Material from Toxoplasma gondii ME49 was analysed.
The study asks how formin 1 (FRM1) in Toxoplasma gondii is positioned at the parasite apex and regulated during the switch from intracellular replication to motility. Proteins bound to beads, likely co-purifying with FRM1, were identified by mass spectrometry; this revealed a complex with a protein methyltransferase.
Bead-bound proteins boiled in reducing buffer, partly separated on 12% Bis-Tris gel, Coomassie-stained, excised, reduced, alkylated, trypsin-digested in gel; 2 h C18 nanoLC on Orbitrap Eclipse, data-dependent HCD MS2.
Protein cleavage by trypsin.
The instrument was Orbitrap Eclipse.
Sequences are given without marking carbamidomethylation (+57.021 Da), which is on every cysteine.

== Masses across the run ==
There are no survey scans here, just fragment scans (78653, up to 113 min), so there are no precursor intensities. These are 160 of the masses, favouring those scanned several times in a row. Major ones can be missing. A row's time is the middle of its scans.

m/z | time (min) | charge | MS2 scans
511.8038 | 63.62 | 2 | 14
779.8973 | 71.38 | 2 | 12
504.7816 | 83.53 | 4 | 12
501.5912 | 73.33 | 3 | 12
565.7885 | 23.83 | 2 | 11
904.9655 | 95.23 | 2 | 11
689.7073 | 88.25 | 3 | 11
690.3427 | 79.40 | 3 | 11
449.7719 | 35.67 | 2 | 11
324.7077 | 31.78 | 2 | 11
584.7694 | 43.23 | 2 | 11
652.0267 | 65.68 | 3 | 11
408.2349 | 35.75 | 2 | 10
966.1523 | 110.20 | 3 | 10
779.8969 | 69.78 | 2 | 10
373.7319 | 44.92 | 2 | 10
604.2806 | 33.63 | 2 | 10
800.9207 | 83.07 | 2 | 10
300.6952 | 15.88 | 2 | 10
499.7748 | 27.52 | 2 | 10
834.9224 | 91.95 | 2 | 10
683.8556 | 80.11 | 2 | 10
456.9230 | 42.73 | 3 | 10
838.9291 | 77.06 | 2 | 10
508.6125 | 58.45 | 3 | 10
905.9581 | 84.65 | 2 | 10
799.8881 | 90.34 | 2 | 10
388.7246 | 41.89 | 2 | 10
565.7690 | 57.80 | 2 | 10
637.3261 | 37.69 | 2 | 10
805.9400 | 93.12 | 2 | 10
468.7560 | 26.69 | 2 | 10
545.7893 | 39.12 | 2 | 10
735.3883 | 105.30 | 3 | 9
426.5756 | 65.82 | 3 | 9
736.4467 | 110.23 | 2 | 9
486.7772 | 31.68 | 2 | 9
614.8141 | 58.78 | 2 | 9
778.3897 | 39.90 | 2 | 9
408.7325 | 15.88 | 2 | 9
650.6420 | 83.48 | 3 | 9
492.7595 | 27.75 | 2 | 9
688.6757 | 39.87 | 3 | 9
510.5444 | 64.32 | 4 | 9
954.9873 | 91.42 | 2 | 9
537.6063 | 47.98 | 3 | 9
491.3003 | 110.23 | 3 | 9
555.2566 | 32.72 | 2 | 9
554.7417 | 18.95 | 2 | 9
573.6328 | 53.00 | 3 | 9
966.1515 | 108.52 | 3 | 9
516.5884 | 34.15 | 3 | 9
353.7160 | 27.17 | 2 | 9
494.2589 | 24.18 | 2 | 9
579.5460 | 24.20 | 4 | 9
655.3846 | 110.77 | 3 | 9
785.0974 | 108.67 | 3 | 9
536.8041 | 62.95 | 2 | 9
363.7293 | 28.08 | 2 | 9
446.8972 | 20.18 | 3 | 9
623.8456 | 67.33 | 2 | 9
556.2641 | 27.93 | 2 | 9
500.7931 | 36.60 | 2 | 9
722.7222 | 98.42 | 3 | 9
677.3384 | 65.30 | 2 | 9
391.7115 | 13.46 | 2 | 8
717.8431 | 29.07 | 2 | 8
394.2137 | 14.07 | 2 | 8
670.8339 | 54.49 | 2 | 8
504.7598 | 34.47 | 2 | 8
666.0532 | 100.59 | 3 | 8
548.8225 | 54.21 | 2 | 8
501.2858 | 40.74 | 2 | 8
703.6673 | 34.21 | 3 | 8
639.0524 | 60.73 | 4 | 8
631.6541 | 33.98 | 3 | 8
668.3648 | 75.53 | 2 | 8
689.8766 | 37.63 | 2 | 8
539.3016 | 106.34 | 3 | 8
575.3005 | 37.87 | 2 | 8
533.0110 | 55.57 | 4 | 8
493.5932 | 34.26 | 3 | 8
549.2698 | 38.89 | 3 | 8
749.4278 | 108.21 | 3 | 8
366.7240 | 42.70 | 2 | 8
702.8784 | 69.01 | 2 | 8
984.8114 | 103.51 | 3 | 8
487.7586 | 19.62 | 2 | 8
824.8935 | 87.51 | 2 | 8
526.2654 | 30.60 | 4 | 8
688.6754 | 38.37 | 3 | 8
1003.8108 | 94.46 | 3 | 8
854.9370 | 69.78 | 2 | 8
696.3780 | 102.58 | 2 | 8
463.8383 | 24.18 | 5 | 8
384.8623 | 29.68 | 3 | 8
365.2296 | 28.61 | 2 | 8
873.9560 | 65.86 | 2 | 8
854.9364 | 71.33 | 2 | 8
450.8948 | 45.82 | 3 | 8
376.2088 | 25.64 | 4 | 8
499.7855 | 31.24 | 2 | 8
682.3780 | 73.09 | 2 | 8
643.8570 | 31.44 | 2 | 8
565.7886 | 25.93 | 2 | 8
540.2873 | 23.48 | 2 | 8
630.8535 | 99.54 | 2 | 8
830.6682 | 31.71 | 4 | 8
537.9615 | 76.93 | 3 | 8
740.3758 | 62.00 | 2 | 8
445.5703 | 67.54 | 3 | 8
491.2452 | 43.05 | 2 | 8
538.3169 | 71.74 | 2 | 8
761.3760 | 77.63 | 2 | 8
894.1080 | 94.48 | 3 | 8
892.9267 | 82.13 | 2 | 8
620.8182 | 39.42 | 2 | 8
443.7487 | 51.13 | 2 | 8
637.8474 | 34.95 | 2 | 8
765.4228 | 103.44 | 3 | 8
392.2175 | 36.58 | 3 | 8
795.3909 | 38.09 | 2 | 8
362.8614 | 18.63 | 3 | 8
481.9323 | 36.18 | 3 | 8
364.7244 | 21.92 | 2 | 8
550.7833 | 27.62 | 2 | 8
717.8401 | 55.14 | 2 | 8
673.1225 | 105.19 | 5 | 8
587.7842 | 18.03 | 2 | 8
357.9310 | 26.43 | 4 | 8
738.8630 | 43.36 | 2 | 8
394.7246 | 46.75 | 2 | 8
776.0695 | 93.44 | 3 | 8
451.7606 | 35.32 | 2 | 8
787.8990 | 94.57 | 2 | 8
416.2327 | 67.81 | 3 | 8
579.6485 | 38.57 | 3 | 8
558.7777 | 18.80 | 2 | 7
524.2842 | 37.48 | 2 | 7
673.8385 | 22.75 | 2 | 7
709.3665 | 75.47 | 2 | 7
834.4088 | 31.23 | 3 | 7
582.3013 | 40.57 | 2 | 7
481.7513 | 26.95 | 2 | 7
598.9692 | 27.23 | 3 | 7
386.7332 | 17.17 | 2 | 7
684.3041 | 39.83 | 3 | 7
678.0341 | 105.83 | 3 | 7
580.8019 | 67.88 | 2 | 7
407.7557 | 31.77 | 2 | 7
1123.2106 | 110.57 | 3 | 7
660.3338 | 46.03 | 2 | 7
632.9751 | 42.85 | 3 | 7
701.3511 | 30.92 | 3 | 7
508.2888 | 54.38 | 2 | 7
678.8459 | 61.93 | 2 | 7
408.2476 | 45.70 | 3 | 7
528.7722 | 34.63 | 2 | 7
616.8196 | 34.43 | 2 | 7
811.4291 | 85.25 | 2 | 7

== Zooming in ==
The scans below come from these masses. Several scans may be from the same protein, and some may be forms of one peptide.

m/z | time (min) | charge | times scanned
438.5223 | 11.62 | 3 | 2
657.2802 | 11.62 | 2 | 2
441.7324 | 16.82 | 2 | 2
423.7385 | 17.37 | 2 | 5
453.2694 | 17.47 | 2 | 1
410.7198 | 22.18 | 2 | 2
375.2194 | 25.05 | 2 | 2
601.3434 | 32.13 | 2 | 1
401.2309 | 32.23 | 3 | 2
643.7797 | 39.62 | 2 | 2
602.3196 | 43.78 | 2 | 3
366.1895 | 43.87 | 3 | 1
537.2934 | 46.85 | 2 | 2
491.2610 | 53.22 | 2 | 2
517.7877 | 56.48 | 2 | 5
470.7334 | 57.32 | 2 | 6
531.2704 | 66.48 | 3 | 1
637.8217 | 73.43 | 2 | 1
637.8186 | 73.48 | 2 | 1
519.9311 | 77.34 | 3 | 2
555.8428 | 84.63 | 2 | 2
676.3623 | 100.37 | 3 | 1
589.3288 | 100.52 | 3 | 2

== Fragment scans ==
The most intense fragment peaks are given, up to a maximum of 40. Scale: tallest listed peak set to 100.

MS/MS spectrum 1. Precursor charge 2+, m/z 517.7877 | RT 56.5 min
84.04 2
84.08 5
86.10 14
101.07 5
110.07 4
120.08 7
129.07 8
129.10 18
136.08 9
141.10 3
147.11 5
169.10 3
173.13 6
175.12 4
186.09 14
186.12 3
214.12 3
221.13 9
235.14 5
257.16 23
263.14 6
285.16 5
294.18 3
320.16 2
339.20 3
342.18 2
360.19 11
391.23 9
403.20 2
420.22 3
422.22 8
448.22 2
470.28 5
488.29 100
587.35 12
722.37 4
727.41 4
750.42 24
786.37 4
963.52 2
Fragment ions: 84.08 (Imm-K-NH3), 101.07 (a2), 120.08 (Imm-F), 129.07 (b2), 129.10 (y1-H2O), 136.08 (Imm-Y), 147.11 (y1), 186.09 (b3), 214.12 (int. GGV), 235.14 (int. VY-CO), 257.16 (a4), 263.14 (int. VY), 285.16 (b4), 294.18 (y2), 320.16 (int. GVY), 342.18 (int. PPF), 360.19 (int. YVP), 391.23 (y3), 420.22 (a5), 448.22 (b5), 470.28 (y4-H2O), 488.29 (y4), 587.35 (y5), 750.42 (y6), 963.52 (y9)
Assignment: AGGVYVPPFK, secure, 99%

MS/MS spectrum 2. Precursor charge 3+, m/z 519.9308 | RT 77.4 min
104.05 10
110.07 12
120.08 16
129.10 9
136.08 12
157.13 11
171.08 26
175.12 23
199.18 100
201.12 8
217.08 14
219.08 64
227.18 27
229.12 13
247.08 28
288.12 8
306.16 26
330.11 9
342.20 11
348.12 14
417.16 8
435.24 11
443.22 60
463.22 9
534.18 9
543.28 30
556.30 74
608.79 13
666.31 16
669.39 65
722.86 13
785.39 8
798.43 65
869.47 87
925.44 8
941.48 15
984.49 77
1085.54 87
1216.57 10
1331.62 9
Fragment ions: 104.05 (Imm-M), 110.07 (Imm-H), 175.12 (y1), 199.18 (a2), 201.12 (int. LD-CO), 217.08 (int. TD), 219.08 (int. DM-CO), 227.18 (b2), 229.12 (int. LD), 247.08 (int. DM), 288.12 (int. TDA), 306.16 (y2), 330.11 (int. DMT-H2O), 342.20 (b3), 348.12 (int. DMT), 435.24 (y7 2+), 443.22 (y3), 543.28 (y9 2+), 556.30 (y4), 608.79 (y10 2+), 666.31 (y11 2+), 669.39 (y5), 722.86 (y12 2+), 798.43 (y6), 869.47 (y7), 984.49 (y8), 1085.54 (y9), 1216.57 (y10), 1331.62 (y11)
Assignment: ILDMTDAEIIHMR, secure, 99%

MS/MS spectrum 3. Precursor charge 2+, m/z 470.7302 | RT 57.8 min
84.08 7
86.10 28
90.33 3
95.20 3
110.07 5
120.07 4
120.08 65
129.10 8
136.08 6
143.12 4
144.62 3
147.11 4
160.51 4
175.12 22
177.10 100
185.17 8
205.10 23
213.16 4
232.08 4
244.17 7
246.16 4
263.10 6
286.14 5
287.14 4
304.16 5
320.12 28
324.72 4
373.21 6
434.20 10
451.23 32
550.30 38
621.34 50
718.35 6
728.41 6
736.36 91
Fragment ions: 120.08 (Imm-F), 175.12 (y1), 177.10 (a2), 205.10 (b2), 263.10 (int. FD), 286.14 (int. DAV), 287.14 (y2-NH3), 304.16 (y2), 320.12 (b3), 434.20 (y3-NH3), 451.23 (y3), 550.30 (y4), 621.34 (y5), 718.35 (y6-H2O), 736.36 (y6)
Assignment: GFDAVFER, secure, 99%

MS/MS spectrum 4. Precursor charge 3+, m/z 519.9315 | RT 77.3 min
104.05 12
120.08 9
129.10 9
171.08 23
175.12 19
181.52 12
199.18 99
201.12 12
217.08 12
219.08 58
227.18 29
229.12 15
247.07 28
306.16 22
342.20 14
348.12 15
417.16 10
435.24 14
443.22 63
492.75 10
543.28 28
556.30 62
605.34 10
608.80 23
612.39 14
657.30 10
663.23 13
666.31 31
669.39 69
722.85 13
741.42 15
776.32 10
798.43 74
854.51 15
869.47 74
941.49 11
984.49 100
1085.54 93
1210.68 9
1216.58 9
The same precursor as scan 2 and at about the same time. The peaks in common include that scan's y7 2+, y8, y9, y9 2+, y10, y10 2+, y11 2+ and y12 2+.
Fragment ions: 104.05 (Imm-M), 175.12 (y1), 199.18 (a2), 201.12 (int. LD-CO), 217.08 (int. TD), 219.08 (int. DM-CO), 227.18 (b2), 229.12 (int. LD), 247.07 (int. DM), 306.16 (y2), 342.20 (b3), 348.12 (int. DMT), 417.16 (int. TDAE), 435.24 (y7 2+), 443.22 (y3), 492.75 (y8 2+), 543.28 (y9 2+), 556.30 (y4), 608.80 (y10 2+), 657.30 (y11-H2O 2+), 666.31 (y11 2+), 669.39 (y5), 722.85 (y12 2+), 798.43 (y6), 869.47 (y7), 984.49 (y8), 1085.54 (y9), 1216.58 (y10)
Assignment: ILDMTDAEIIHMR, secure, 99%

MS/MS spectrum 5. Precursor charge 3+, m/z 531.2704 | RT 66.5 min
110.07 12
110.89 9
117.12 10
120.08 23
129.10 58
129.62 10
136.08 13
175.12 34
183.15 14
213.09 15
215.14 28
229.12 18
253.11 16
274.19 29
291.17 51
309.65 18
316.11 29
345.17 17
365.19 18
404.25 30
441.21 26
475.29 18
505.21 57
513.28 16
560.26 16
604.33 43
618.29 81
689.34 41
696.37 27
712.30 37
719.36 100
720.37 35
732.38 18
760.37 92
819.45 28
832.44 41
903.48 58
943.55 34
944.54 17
Fragment ions: 129.10 (y1-H2O), 229.12 (int. LD), 253.11 (b5 2+), 291.17 (y3), 309.65 (b6 2+), 316.11 (int. DEA), 345.17 (b7 2+), 404.25 (y4), 441.21 (b5-CH4SO), 475.29 (y5), 505.21 (b5), 604.33 (y6), 618.29 (b6), 689.34 (b7), 696.37 (b8-CH4SO), 719.36 (y7), 760.37 (b8), 832.44 (y8), 903.48 (y9)
Assignment: KGDGM[Oxidation]LAALDEALSGK, secure, 99%

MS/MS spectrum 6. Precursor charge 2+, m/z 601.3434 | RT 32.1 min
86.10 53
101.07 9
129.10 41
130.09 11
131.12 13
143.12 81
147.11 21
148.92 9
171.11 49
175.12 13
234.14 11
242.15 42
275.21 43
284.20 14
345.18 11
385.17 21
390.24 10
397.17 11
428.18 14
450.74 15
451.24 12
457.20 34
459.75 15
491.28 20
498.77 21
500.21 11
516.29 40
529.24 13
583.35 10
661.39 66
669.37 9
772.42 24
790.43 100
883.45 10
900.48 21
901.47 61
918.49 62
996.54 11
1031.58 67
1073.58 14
Fragment ions: 86.10 (Imm-L/I), 101.07 (Imm-Q), 129.10 (y1-H2O), 130.09 (y1-NH3), 143.12 (a2), 147.11 (y1), 171.11 (b2), 242.15 (int. LQ), 275.21 (y2), 284.20 (b3), 345.18 (int. TDK), 390.24 (y3), 450.74 (y8-H2O 2+), 451.24 (y8-NH3 2+), 459.75 (y8 2+), 491.28 (y4), 516.29 (y9 2+), 661.39 (y6), 772.42 (y7-H2O), 790.43 (y7), 900.48 (y8-H2O), 901.47 (y8-NH3), 918.49 (y8), 1031.58 (y9)
Assignment: GILQEGLTDKK, secure, 99%

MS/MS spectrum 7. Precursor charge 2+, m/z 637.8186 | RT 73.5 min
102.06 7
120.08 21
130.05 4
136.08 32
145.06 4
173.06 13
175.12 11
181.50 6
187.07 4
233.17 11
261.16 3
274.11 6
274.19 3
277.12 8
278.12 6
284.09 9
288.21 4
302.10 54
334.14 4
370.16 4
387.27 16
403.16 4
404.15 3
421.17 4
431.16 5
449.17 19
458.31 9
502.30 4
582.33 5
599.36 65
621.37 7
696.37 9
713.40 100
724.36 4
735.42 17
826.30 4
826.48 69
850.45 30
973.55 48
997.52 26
Fragment ions: 102.06 (Imm-E), 120.08 (Imm-F), 145.06 (a2), 173.06 (b2), 175.12 (y1), 187.07 (int. GE), 233.17 (int. FI-CO), 261.16 (int. FI), 274.11 (a3), 274.19 (y2), 277.12 (int. EF), 284.09 (b3-H2O), 302.10 (b3), 334.14 (int. GEF), 387.27 (y3), 421.17 (a4), 431.16 (b4-H2O), 449.17 (b4), 502.30 (y4), 582.33 (y5-NH3), 599.36 (y5), 696.37 (y6-NH3), 713.40 (y6), 826.48 (y7), 973.55 (y8)
Assignment: DGEFINPDLVR, probable, 90%
Probably mixed in: GGYFDNYGIIR [z=2] - 278.12 (b3), 288.21 (y2), 458.31 (y4), 621.37 (y5), 735.42 (y6), 850.45 (y7), 997.52 (y8)

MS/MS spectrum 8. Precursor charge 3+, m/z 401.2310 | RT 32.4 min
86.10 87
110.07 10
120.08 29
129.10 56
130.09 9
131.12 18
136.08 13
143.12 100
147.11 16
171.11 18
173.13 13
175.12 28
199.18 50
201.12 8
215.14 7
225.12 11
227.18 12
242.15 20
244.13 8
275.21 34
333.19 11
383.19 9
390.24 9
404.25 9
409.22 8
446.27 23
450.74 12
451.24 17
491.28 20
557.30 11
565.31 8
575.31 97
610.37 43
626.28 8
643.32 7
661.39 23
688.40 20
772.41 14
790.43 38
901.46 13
Same neutral mass as scan 6, at another charge and at about the same time. The peaks in common include that scan's b2, y1, y2, y3, y4, y6 and y7.
Fragment ions: 86.10 (Imm-L/I), 129.10 (y1-H2O), 130.09 (y1-NH3), 143.12 (a2), 147.11 (y1), 171.11 (b2), 199.18 (int. IL-CO), 215.14 (int. LT), 227.18 (int. IL), 242.15 (int. LQ), 244.13 (int. DK), 275.21 (y2), 390.24 (y3), 450.74 (y8-H2O 2+), 451.24 (y8-NH3 2+), 491.28 (y4), 661.39 (y6), 772.41 (y7-H2O), 790.43 (y7), 901.46 (y8-NH3)
Assignment: GILQEGLTDKK, secure, 99%

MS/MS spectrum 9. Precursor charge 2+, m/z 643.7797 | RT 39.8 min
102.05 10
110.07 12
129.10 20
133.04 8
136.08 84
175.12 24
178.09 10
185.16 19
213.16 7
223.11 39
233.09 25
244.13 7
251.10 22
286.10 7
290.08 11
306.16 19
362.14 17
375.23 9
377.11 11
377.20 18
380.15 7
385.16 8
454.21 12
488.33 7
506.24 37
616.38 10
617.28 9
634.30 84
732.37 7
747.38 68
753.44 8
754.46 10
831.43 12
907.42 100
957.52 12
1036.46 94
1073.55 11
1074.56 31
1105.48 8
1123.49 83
Fragment ions: 102.05 (Imm-E), 133.04 (Imm-C(cam)), 136.08 (Imm-Y), 175.12 (y1), 223.11 (a2), 233.09 (b2-H2O), 251.10 (b2), 290.08 (int. EC), 306.16 (y2), 362.14 (b3-H2O), 377.11 (int. SEC), 377.20 (y3), 380.15 (b3), 454.21 (y7 2+), 506.24 (y4), 617.28 (y5-NH3), 634.30 (y5), 747.38 (y6), 907.42 (y7), 1036.46 (y8), 1105.48 (y9-H2O), 1123.49 (y9)
Assignment: YSECLQEAMR, secure, 99%

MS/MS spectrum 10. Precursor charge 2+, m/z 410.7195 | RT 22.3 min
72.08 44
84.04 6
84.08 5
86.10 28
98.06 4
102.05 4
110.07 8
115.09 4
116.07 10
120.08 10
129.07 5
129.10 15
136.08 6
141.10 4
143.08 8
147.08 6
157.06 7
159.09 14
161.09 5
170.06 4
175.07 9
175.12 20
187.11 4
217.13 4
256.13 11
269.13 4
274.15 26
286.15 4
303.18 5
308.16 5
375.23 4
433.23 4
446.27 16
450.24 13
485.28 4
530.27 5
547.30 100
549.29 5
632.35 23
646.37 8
Fragment ions: 72.08 (Imm-V), 84.04 (Imm-Q-NH3), 120.08 (Imm-F), 147.08 (a2), 157.06 (b2-H2O), 175.07 (b2), 175.12 (y1), 187.11 (int. SV), 256.13 (b3-H2O), 274.15 (y4 2+), 286.15 (y2-NH3), 303.18 (y2), 450.24 (y3), 530.27 (y4-NH3), 547.30 (y4), 646.37 (y5)
Assignment: SSVPFQR, secure, 99%

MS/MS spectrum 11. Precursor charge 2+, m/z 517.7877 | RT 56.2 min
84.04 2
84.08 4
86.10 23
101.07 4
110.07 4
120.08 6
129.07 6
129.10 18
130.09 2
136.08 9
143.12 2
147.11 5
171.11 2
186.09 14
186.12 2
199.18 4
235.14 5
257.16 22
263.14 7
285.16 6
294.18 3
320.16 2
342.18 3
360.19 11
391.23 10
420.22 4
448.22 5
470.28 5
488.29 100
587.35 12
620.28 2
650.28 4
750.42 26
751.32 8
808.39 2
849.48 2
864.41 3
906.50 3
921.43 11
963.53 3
The same precursor as scan 1 and at about the same time. Shared peaks include scan 1's b5, y1, y2, y3, y4, y5, y6 and y9.
Fragment ions: 84.08 (Imm-K-NH3), 101.07 (a2), 120.08 (Imm-F), 129.07 (b2), 129.10 (y1-H2O), 130.09 (y1-NH3), 136.08 (Imm-Y), 147.11 (y1), 186.09 (b3), 235.14 (int. VY-CO), 257.16 (a4), 263.14 (int. VY), 285.16 (b4), 294.18 (y2), 320.16 (int. GVY), 342.18 (int. PPF), 360.19 (int. YVP), 391.23 (y3), 420.22 (a5), 448.22 (b5), 470.28 (y4-H2O), 488.29 (y4), 587.35 (y5), 750.42 (y6), 849.48 (y7), 906.50 (y8), 963.53 (y9)
Assignment: AGGVYVPPFK, secure, 99%

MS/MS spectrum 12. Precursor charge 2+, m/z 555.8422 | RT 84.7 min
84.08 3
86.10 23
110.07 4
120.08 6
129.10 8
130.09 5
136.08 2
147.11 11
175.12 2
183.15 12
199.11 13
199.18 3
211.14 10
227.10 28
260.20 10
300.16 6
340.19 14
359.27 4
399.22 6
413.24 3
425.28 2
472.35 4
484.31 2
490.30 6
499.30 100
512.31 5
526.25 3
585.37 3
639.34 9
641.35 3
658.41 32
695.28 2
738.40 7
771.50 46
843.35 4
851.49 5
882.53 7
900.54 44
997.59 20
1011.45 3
Fragment ions: 84.08 (Imm-K-NH3), 86.10 (Imm-L/I), 129.10 (y1-H2O), 130.09 (y1-NH3), 147.11 (y1), 183.15 (a2), 199.11 (int. PE-CO), 211.14 (b2), 227.10 (int. PE), 260.20 (y2), 300.16 (int. EIG), 340.19 (b3), 359.27 (y3), 399.22 (int. GELV), 413.24 (int. IGEL), 472.35 (y4), 490.30 (y9-H2O 2+), 499.30 (y9 2+), 526.25 (int. PEIGE), 639.34 (b6), 658.41 (y6), 771.50 (y7), 851.49 (b8), 882.53 (y8-H2O), 900.54 (y8), 997.59 (y9)
Assignment: LPEIGELVLK, secure, 99%

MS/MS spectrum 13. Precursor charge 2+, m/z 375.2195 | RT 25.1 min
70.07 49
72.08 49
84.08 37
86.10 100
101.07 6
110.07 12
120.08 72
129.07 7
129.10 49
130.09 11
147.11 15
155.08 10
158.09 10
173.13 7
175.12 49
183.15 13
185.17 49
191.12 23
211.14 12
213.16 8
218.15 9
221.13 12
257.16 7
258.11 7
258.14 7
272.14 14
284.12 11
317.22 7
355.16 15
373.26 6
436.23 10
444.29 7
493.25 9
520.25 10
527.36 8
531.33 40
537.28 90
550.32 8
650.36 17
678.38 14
Fragment ions: 72.08 (Imm-V), 120.08 (Imm-F), 158.09 (y1-NH3), 175.12 (y1), 191.12 (a2), 257.16 (y2-NH3), 258.14 (int. SAV), 373.26 (y3), 444.29 (y4), 531.33 (y5)
Assignment: AFSAVVR, probable, 90%

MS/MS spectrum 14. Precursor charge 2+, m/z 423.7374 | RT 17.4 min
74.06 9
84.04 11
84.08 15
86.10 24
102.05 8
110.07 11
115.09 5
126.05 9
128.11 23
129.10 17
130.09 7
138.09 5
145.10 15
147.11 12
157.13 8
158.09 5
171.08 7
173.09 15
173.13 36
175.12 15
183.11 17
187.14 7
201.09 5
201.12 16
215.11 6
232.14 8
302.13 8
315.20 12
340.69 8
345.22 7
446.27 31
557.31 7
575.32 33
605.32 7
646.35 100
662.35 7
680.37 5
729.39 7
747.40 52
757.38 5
Fragment ions: 74.06 (Imm-T), 84.04 (Imm-E-H2O), 86.10 (Imm-L/I), 102.05 (Imm-E), 145.10 (int. TA-CO), 158.09 (y1-NH3), 173.09 (int. TA), 173.13 (a2), 175.12 (y1), 183.11 (b2-H2O), 201.09 (int. AE), 201.12 (b2), 215.11 (y2-NH3), 232.14 (y2), 302.13 (int. TAE), 345.22 (y3), 446.27 (y4), 557.31 (y5-H2O), 575.32 (y5), 646.35 (y6), 729.39 (y7-H2O), 747.40 (y7)
Assignment: VTAETLGR, secure, 99%

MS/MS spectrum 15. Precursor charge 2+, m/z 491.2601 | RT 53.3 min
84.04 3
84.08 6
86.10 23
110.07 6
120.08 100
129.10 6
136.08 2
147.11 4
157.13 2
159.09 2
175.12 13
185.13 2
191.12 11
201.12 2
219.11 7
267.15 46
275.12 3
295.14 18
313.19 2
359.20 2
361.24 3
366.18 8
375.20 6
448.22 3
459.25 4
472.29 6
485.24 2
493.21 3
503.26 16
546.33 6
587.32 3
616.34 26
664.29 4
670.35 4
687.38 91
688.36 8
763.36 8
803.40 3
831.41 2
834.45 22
Fragment ions: 84.04 (Imm-E-H2O), 86.10 (Imm-L/I), 120.08 (Imm-F), 157.13 (int. AL-CO), 175.12 (y1), 185.13 (int. AL), 191.12 (int. FA-CO), 219.11 (int. FA), 267.15 (a2), 295.14 (b2), 313.19 (int. ALQ), 366.18 (b3), 375.20 (y3), 485.24 (y4-H2O), 503.26 (y4), 616.34 (y5), 670.35 (y6-NH3), 687.38 (y6), 834.45 (y7)
Assignment: FFALQAER, secure, 99%

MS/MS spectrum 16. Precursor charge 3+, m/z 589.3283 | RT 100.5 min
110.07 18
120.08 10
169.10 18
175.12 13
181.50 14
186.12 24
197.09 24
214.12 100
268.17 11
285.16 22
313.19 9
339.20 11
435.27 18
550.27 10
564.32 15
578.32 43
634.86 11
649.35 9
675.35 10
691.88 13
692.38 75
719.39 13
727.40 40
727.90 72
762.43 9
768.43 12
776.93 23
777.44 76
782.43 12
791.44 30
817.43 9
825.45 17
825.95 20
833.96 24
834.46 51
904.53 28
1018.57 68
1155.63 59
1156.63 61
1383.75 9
Fragment ions: 110.07 (Imm-H), 120.08 (Imm-F), 175.12 (y1), 186.12 (a2), 197.09 (b2-NH3), 214.12 (b2), 285.16 (int. NVA), 313.19 (b3), 435.27 (y3), 564.32 (y4), 578.32 (y9 2+), 634.86 (y10 2+), 675.35 (y5-NH3), 691.88 (y11 2+), 692.38 (y5), 727.40 (y12 2+), 776.93 (y13 2+), 791.44 (y6), 825.45 (y14-NH3 2+), 825.95 (y14-NH3 2+ isotope), 833.96 (y14 2+), 904.53 (y7), 1018.57 (y8), 1155.63 (y9), 1156.63 (y9 isotope)
Assignment: VNVANIHNLVQELFR, secure, 99%

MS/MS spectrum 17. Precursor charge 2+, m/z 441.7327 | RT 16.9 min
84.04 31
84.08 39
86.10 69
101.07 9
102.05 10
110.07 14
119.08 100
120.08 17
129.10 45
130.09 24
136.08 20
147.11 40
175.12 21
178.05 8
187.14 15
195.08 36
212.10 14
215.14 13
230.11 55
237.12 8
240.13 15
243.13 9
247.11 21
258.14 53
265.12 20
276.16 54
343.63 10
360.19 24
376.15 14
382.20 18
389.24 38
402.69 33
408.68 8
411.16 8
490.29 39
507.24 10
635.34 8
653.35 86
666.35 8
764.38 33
Fragment ions: 84.04 (Imm-E-H2O), 84.08 (Imm-K-NH3), 86.10 (Imm-L/I), 101.07 (Imm-Q), 102.05 (Imm-E), 129.10 (y1-H2O), 130.09 (y1-NH3), 136.08 (Imm-Y), 147.11 (y1), 187.14 (int. TI-CO), 212.10 (b2-H2O), 215.14 (int. TI), 230.11 (b2), 237.12 (int. YT-CO), 243.13 (int. IE), 247.11 (int. YT-H2O), 258.14 (y2-H2O), 265.12 (int. YT), 276.16 (y2), 376.15 (b3-NH3), 382.20 (y6-H2O 2+), 389.24 (y3), 490.29 (y4), 507.24 (int. YTIE), 635.34 (y5-H2O), 653.35 (y5), 764.38 (y6-NH3)
Assignment: TQYTIEK, secure, 99%

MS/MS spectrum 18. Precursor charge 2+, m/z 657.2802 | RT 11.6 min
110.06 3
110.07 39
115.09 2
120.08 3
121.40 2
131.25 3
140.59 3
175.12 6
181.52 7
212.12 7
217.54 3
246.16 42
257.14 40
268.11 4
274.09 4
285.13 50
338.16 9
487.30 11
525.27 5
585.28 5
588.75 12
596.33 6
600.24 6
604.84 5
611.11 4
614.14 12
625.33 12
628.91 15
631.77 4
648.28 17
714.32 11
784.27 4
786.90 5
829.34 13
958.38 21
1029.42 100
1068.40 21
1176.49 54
Fragment ions: 110.07 (Imm-H), 120.08 (Imm-F), 175.12 (y1), 246.16 (y2), 257.14 (a2), 285.13 (b2), 338.16 (b3-H2O), 585.28 (y5), 588.75 (y10 2+), 600.24 (b5), 648.28 (prec-H2O 2+), 714.32 (y6), 829.34 (y7), 958.38 (y8), 1029.42 (y9), 1068.40 (b9), 1176.49 (y10)
Assignment: HFAEDESHDAR, secure, 99%

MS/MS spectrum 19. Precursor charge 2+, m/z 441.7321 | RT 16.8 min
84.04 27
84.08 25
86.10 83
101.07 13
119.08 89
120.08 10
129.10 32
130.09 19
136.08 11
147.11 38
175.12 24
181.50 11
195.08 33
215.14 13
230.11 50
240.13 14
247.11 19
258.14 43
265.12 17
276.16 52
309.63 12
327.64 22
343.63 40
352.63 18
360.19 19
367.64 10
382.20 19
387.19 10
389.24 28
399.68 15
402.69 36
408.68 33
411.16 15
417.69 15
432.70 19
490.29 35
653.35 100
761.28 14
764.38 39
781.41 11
Same precursor as scan 17 and at about the same time. Shared peaks include that scan's b2, y1, y2, y3, y4 and y5.
Fragment ions: 84.04 (Imm-E-H2O), 84.08 (Imm-K-NH3), 86.10 (Imm-L/I), 101.07 (Imm-Q), 129.10 (y1-H2O), 130.09 (y1-NH3), 136.08 (Imm-Y), 147.11 (y1), 215.14 (int. TI), 230.11 (b2), 247.11 (int. YT-H2O), 258.14 (y2-H2O), 265.12 (int. YT), 276.16 (y2), 382.20 (y6-H2O 2+), 389.24 (y3), 490.29 (y4), 653.35 (y5), 764.38 (y6-NH3), 781.41 (y6)
Assignment: TQYTIEK, secure, 99%

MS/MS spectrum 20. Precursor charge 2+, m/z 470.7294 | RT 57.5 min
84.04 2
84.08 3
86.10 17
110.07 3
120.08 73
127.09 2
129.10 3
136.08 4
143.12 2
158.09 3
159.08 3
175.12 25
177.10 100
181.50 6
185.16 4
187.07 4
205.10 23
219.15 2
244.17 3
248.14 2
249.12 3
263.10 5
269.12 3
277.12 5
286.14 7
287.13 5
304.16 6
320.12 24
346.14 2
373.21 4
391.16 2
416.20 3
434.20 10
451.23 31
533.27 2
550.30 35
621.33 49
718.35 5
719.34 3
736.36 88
Same precursor as scan 3 and at about the same time. The peaks in common include scan 3's b2, b3, y1, y2, y3, y4, y5 and y6.
Fragment ions: 84.04 (Imm-E-H2O), 120.08 (Imm-F), 158.09 (y1-NH3), 159.08 (int. DA-CO), 175.12 (y1), 177.10 (a2), 187.07 (int. DA), 205.10 (b2), 249.12 (int. FE-CO), 263.10 (int. FD), 277.12 (int. FE), 286.14 (int. DAV), 287.13 (y2-NH3), 304.16 (y2), 320.12 (b3), 391.16 (b4), 434.20 (y3-NH3), 451.23 (y3), 533.27 (y4-NH3), 550.30 (y4), 621.33 (y5), 718.35 (y6-H2O), 719.34 (y6-NH3), 736.36 (y6)
Assignment: GFDAVFER, secure, 99%

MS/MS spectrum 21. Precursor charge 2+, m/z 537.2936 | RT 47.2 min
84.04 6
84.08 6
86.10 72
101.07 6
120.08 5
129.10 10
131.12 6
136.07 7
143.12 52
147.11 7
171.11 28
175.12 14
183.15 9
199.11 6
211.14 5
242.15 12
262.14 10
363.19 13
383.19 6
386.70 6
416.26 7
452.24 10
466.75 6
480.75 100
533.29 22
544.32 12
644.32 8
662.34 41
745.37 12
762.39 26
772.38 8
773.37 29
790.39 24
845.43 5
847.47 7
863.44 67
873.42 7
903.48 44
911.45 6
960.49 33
Relative to scan 8, this peptide measures about 128.10 Da lighter. Shared peaks include scan 8's b2 and y1. Shifted by that mass: that scan's y3 to 262.14 (y2 here), y4 to 363.19 (y3 here), y6 to 533.29 (y5 here), y7 to 662.34 (y6 here).
Fragment ions: 84.04 (Imm-E-H2O), 84.08 (Imm-K-NH3), 86.10 (Imm-L/I), 101.07 (Imm-Q), 129.10 (y1-H2O), 143.12 (a2), 147.11 (y1), 171.11 (b2), 242.15 (int. LQ), 262.14 (y2), 363.19 (y3), 386.70 (y7-H2O 2+), 452.24 (y8 2+), 533.29 (y5), 644.32 (y6-H2O), 662.34 (y6), 772.38 (y7-H2O), 773.37 (y7-NH3), 790.39 (y7), 903.48 (y8)
Assignment: GILQEGLTDK, secure, 99%

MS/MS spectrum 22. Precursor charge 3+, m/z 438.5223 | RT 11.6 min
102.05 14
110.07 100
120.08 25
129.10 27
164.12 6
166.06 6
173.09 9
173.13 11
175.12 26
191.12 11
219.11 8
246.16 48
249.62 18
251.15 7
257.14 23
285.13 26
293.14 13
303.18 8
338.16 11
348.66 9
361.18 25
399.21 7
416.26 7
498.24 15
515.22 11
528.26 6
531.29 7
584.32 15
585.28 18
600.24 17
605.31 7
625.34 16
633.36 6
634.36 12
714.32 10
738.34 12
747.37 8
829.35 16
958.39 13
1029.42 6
The same neutral mass as scan 18, in a different charge state and at about the same time. Recurring here: that scan's b5, y1, y2, y5, y6, y7, y8 and y9.
Fragment ions: 102.05 (Imm-E), 110.07 (Imm-H), 120.08 (Imm-F), 175.12 (y1), 191.12 (int. FA-CO), 219.11 (int. FA), 246.16 (y2), 249.62 (y4 2+), 257.14 (a2), 285.13 (b2), 293.14 (y5 2+), 338.16 (b3-H2O), 348.66 (y6-H2O 2+), 361.18 (y3), 498.24 (y4), 515.22 (y9 2+), 585.28 (y5), 600.24 (b5), 714.32 (y6), 829.35 (y7), 958.39 (y8), 1029.42 (y9)
Assignment: HFAEDESHDAR, secure, 99%

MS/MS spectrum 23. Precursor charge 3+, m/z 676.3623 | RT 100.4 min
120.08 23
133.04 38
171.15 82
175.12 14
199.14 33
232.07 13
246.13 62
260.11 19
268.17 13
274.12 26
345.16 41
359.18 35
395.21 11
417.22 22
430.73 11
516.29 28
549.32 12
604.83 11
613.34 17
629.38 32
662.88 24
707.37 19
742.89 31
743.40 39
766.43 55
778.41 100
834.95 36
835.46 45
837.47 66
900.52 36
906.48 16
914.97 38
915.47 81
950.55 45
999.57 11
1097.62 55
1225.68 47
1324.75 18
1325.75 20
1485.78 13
Fragment ions: 120.08 (Imm-F), 133.04 (Imm-C(cam)), 171.15 (a2), 175.12 (y1), 199.14 (b2), 232.07 (int. AC), 246.13 (int. CL-CO), 260.11 (int. VC), 274.12 (int. CL), 345.16 (int. CLA), 359.18 (b3), 417.22 (y3), 516.29 (y4), 549.32 (y9 2+), 604.83 (y10-NH3 2+), 613.34 (y10 2+), 629.38 (y5), 662.88 (y11 2+), 742.89 (y12 2+), 766.43 (y6), 778.41 (y13 2+), 834.95 (y14 2+), 835.46 (y14 2+ isotope), 837.47 (y7), 914.97 (y15 2+), 915.47 (y15 2+ isotope), 950.55 (y8), 1097.62 (y9), 1225.68 (y10), 1324.75 (y11), 1325.75 (y11 isotope)
Assignment: VVCLACVQFLAHLVNQR, secure, 99%

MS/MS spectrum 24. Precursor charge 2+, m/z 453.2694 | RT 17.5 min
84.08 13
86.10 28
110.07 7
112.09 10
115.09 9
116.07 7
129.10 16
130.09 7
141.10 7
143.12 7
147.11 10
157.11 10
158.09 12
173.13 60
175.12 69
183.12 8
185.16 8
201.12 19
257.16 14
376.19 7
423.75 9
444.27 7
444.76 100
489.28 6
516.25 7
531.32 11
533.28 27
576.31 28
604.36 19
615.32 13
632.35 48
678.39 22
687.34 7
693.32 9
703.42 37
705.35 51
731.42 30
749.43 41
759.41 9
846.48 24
Fragment ions: 112.09 (Imm-R-NH3), 157.11 (y1-H2O), 158.09 (y1-NH3), 175.12 (y1), 257.16 (y2-NH3), 444.27 (prec-H2O 2+), 444.76 (prec-NH3 2+), 516.25 (b5-NH3), 531.32 (y5), 533.28 (b5), 604.36 (a6), 615.32 (b6-NH3), 632.35 (b6), 678.39 (y6), 703.42 (a7), 731.42 (b7), 749.43 (y7)
Assignment: RAFSAVVR, secure, 99%

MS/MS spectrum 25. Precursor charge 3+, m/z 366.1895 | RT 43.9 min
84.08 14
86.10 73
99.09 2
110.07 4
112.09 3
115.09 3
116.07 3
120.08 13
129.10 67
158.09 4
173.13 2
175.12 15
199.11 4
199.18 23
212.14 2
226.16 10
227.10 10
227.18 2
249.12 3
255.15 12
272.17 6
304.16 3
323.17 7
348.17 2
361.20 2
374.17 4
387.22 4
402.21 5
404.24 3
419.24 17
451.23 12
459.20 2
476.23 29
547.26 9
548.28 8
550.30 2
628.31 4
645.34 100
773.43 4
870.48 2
Compared with scan 3, the neutral mass is about 156.10 Da heavier. The peaks in common include scan 3's y1, y2, y3 and y4. Moved by the same mass: scan 3's b2 to 361.20 (b3 here), b3 to 476.23 (b4 here).
Fragment ions: 112.09 (Imm-R-NH3), 120.08 (Imm-F), 158.09 (y1-NH3), 175.12 (y1), 304.16 (y2), 361.20 (b3), 451.23 (y3), 459.20 (b4-NH3), 476.23 (b4), 547.26 (b5), 550.30 (y4)
Assignment: RGFDAVFER, secure, 99%

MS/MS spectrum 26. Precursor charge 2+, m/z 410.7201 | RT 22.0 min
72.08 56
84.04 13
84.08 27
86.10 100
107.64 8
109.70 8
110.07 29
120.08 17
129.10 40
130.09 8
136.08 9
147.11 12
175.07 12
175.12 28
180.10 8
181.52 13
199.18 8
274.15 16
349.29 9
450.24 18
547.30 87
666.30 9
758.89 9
Same precursor as scan 10 and at about the same time. Shared peaks include that scan's b2, y1, y3, y4 and y4 2+.
Fragment ions: 72.08 (Imm-V), 84.04 (Imm-Q-NH3), 120.08 (Imm-F), 175.07 (b2), 175.12 (y1), 274.15 (y4 2+), 450.24 (y3), 547.30 (y4)
Assignment: SSVPFQR, secure, 98%

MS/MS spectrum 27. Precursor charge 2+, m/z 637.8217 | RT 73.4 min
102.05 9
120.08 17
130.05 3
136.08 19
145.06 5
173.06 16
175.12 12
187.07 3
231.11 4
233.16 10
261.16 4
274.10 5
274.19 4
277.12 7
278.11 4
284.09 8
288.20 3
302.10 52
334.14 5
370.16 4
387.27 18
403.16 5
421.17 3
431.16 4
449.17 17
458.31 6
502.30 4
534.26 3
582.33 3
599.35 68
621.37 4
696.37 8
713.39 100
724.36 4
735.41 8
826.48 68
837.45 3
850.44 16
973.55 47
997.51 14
Same precursor as scan 7 and at about the same time. Shared peaks include that scan's y1, y2, y3, y4, y5, y6, y7 and y8.
Fragment ions: 102.05 (Imm-E), 120.08 (Imm-F), 145.06 (a2), 173.06 (b2), 175.12 (y1), 187.07 (int. GE), 233.16 (int. FI-CO), 261.16 (int. FI), 274.10 (a3), 274.19 (y2), 277.12 (int. EF), 284.09 (b3-H2O), 302.10 (b3), 334.14 (int. GEF), 387.27 (y3), 421.17 (a4), 431.16 (b4-H2O), 449.17 (b4), 502.30 (y4), 582.33 (y5-NH3), 599.35 (y5), 696.37 (y6-NH3), 713.39 (y6), 826.48 (y7), 973.55 (y8)
Assignment: DGEFINPDLVR, secure, 99%
Probably mixed in: GGYFDNYGIIR [z=2] - 278.11 (b3), 288.20 (y2), 458.31 (y4), 621.37 (y5), 735.41 (y6), 850.44 (y7), 997.51 (y8)

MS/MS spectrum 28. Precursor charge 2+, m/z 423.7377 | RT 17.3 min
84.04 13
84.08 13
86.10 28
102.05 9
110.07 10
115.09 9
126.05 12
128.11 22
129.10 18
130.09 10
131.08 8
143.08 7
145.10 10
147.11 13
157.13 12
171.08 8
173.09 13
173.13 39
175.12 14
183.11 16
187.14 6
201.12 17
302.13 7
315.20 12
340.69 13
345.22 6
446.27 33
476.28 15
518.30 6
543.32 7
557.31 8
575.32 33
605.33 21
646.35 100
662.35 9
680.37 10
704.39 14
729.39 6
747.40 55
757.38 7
The same precursor as scan 14 and at about the same time. Recurring here: that scan's b2, y1, y3, y4, y5, y6 and y7.
Fragment ions: 84.04 (Imm-E-H2O), 86.10 (Imm-L/I), 102.05 (Imm-E), 145.10 (int. TA-CO), 173.09 (int. TA), 173.13 (a2), 175.12 (y1), 183.11 (b2-H2O), 201.12 (b2), 302.13 (int. TAE), 345.22 (y3), 446.27 (y4), 557.31 (y5-H2O), 575.32 (y5), 646.35 (y6), 729.39 (y7-H2O), 747.40 (y7)
Assignment: VTAETLGR, secure, 99%

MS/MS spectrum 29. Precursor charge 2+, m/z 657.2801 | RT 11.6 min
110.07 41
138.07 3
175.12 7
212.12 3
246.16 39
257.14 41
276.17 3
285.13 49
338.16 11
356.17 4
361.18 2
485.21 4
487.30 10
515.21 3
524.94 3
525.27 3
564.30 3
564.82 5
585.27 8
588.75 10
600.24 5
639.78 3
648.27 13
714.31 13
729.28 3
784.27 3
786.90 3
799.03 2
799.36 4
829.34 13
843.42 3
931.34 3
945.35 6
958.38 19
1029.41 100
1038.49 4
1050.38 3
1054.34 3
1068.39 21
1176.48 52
Same precursor as scan 18 and at about the same time. The peaks in common include scan 18's y2, y5, y6, y7, y8, y9, y10 and y10 2+.
Fragment ions: 110.07 (Imm-H), 175.12 (y1), 246.16 (y2), 257.14 (a2), 285.13 (b2), 338.16 (b3-H2O), 356.17 (b3), 361.18 (y3), 485.21 (b4), 515.21 (y9 2+), 585.27 (y5), 588.75 (y10 2+), 600.24 (b5), 648.27 (prec-H2O 2+), 714.31 (y6), 729.28 (b6), 829.34 (y7), 958.38 (y8), 1029.41 (y9), 1050.38 (b9-H2O), 1068.39 (b9), 1176.48 (y10)
Assignment: HFAEDESHDAR, secure, 99%

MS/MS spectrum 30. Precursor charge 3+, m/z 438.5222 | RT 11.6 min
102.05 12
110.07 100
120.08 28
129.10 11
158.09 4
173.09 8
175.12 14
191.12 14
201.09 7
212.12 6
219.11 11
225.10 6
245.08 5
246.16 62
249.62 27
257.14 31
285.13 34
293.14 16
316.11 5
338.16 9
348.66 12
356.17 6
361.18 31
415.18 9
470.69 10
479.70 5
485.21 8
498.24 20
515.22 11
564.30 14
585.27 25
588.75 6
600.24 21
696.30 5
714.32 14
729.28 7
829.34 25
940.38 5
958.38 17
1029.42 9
The same precursor as scan 22 and at about the same time. Shared peaks include that scan's y4 2+, y5, y5 2+, y6, y7, y8, y9 and y9 2+.
Fragment ions: 102.05 (Imm-E), 110.07 (Imm-H), 120.08 (Imm-F), 158.09 (y1-NH3), 173.09 (int. AE-CO), 175.12 (y1), 191.12 (int. FA-CO), 201.09 (int. AE), 219.11 (int. FA), 225.10 (int. SH), 245.08 (int. ED), 246.16 (y2), 249.62 (y4 2+), 257.14 (a2), 285.13 (b2), 293.14 (y5 2+), 316.11 (int. AED), 338.16 (b3-H2O), 348.66 (y6-H2O 2+), 356.17 (b3), 361.18 (y3), 415.18 (y7 2+), 470.69 (y8-H2O 2+), 479.70 (y8 2+), 485.21 (b4), 498.24 (y4), 515.22 (y9 2+), 585.27 (y5), 588.75 (y10 2+), 600.24 (b5), 696.30 (y6-H2O), 714.32 (y6), 729.28 (b6), 829.34 (y7), 940.38 (y8-H2O), 958.38 (y8), 1029.42 (y9)
Assignment: HFAEDESHDAR, secure, 99%

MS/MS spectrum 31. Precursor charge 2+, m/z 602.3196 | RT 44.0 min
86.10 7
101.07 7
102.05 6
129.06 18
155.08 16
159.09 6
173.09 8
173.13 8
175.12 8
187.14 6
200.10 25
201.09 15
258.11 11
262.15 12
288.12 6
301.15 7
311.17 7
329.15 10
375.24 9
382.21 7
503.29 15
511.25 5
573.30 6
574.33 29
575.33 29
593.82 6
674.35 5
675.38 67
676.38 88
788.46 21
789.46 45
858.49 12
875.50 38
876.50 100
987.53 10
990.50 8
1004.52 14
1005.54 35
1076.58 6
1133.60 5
Fragment ions: 86.10 (Imm-L/I), 101.07 (a2), 102.05 (Imm-E), 129.06 (b2), 175.12 (y1), 200.10 (b3), 258.11 (int. GAE), 262.15 (y2), 288.12 (int. AES), 301.15 (a4), 329.15 (b4), 375.24 (y3), 503.29 (y4), 511.25 (b6-H2O), 574.33 (y5), 675.38 (y6), 788.46 (y7), 875.50 (y8), 1004.52 (y9)
Assignment: AGAESLTAQLSR, secure, 99%

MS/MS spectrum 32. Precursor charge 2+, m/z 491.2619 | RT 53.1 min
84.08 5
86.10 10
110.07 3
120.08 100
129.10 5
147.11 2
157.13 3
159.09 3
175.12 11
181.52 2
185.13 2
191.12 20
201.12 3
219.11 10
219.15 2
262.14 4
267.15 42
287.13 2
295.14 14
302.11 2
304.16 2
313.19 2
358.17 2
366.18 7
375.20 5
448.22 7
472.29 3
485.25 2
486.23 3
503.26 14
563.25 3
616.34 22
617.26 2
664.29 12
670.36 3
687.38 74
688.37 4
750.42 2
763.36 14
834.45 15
Same precursor as scan 15 and at about the same time. The peaks in common include that scan's b2, b3, y1, y3, y4, y5, y6 and y7.
Fragment ions: 86.10 (Imm-L/I), 120.08 (Imm-F), 157.13 (int. AL-CO), 175.12 (y1), 185.13 (int. AL), 191.12 (int. FA-CO), 219.11 (int. FA), 267.15 (a2), 287.13 (y2-NH3), 295.14 (b2), 304.16 (y2), 313.19 (int. ALQ), 358.17 (y3-NH3), 366.18 (b3), 375.20 (y3), 486.23 (y4-NH3), 503.26 (y4), 616.34 (y5), 670.36 (y6-NH3), 687.38 (y6), 834.45 (y7)
Assignment: FFALQAER, secure, 99%

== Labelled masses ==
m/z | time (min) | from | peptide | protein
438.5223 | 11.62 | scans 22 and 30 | HFAEDESHDAR | Cell-cycle-control protein (Translation regulation), putative (A0A125YY09)
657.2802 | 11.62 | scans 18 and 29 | HFAEDESHDAR | Cell-cycle-control protein (Translation regulation), putative (A0A125YY09)
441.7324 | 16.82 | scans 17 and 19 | TQYTIEK | Cell-cycle-control protein (Translation regulation), putative (A0A125YY09)
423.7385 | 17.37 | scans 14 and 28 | VTAETLGR | Cell-cycle-control protein (Translation regulation), putative (A0A125YY09)
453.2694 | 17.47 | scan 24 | RAFSAVVR | Cell-cycle-control protein (Translation regulation), putative (A0A125YY09)
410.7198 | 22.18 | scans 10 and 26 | SSVPFQR | Cell-cycle-control protein (Translation regulation), putative (A0A125YY09)
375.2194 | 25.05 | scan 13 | AFSAVVR | Cell-cycle-control protein (Translation regulation), putative (A0A125YY09)
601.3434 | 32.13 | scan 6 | GILQEGLTDKK | Cell-cycle-control protein (Translation regulation), putative (A0A125YY09)
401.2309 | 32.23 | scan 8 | GILQEGLTDKK | Cell-cycle-control protein (Translation regulation), putative (A0A125YY09)
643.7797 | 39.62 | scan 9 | YSECLQEAMR | Cell-cycle-control protein (Translation regulation), putative (A0A125YY09)
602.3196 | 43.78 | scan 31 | AGAESLTAQLSR | Cell-cycle-control protein (Translation regulation), putative (A0A125YY09)
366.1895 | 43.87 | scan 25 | RGFDAVFER | Cell-cycle-control protein (Translation regulation), putative (A0A125YY09)
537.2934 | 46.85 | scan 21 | GILQEGLTDK | Cell-cycle-control protein (Translation regulation), putative (A0A125YY09)
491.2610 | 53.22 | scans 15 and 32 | FFALQAER | Cell-cycle-control protein (Translation regulation), putative (A0A125YY09)
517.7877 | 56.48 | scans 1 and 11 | AGGVYVPPFK | Cell-cycle-control protein (Translation regulation), putative (A0A125YY09)
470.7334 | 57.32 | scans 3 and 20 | GFDAVFER | Cell-cycle-control protein (Translation regulation), putative (A0A125YY09)
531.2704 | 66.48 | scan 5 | KGDGM[Oxidation]LAALDEALSGK | Cell-cycle-control protein (Translation regulation), putative (A0A125YY09)
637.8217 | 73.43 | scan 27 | DGEFINPDLVR | Cell-cycle-control protein (Translation regulation), putative (A0A125YY09)
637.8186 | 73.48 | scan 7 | DGEFINPDLVR | Cell-cycle-control protein (Translation regulation), putative (A0A125YY09)
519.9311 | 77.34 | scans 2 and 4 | ILDMTDAEIIHMR | Cell-cycle-control protein (Translation regulation), putative (A0A125YY09)
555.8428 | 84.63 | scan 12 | LPEIGELVLK | Cell-cycle-control protein (Translation regulation), putative (A0A125YY09)
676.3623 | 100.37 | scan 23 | VVCLACVQFLAHLVNQR | Cell-cycle-control protein (Translation regulation), putative (A0A125YY09)
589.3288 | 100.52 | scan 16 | VNVANIHNLVQELFR | Cell-cycle-control protein (Translation regulation), putative (A0A125YY09)

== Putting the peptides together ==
- Scans 1, 2, 3, 4, 5, 6, 7, 8, 9, 10, 11, 12, 13, 14, 15, 16, 17, 18, 19, 20, 21, 22, 23, 24, 25, 26, 27, 28, 29, 30, 31 and 32: 20 peptides of Cell-cycle-control protein (Translation regulation), putative (TGME49_320430, A0A125YY09). These scans cover residues 171-181, 359-374, 428-447, 518-528, 553-570, 582-588, 605-619, 658-667, 683-699, 742-750, 753-770, 875-887, 937-944 and 952-961 of its 1129 residues.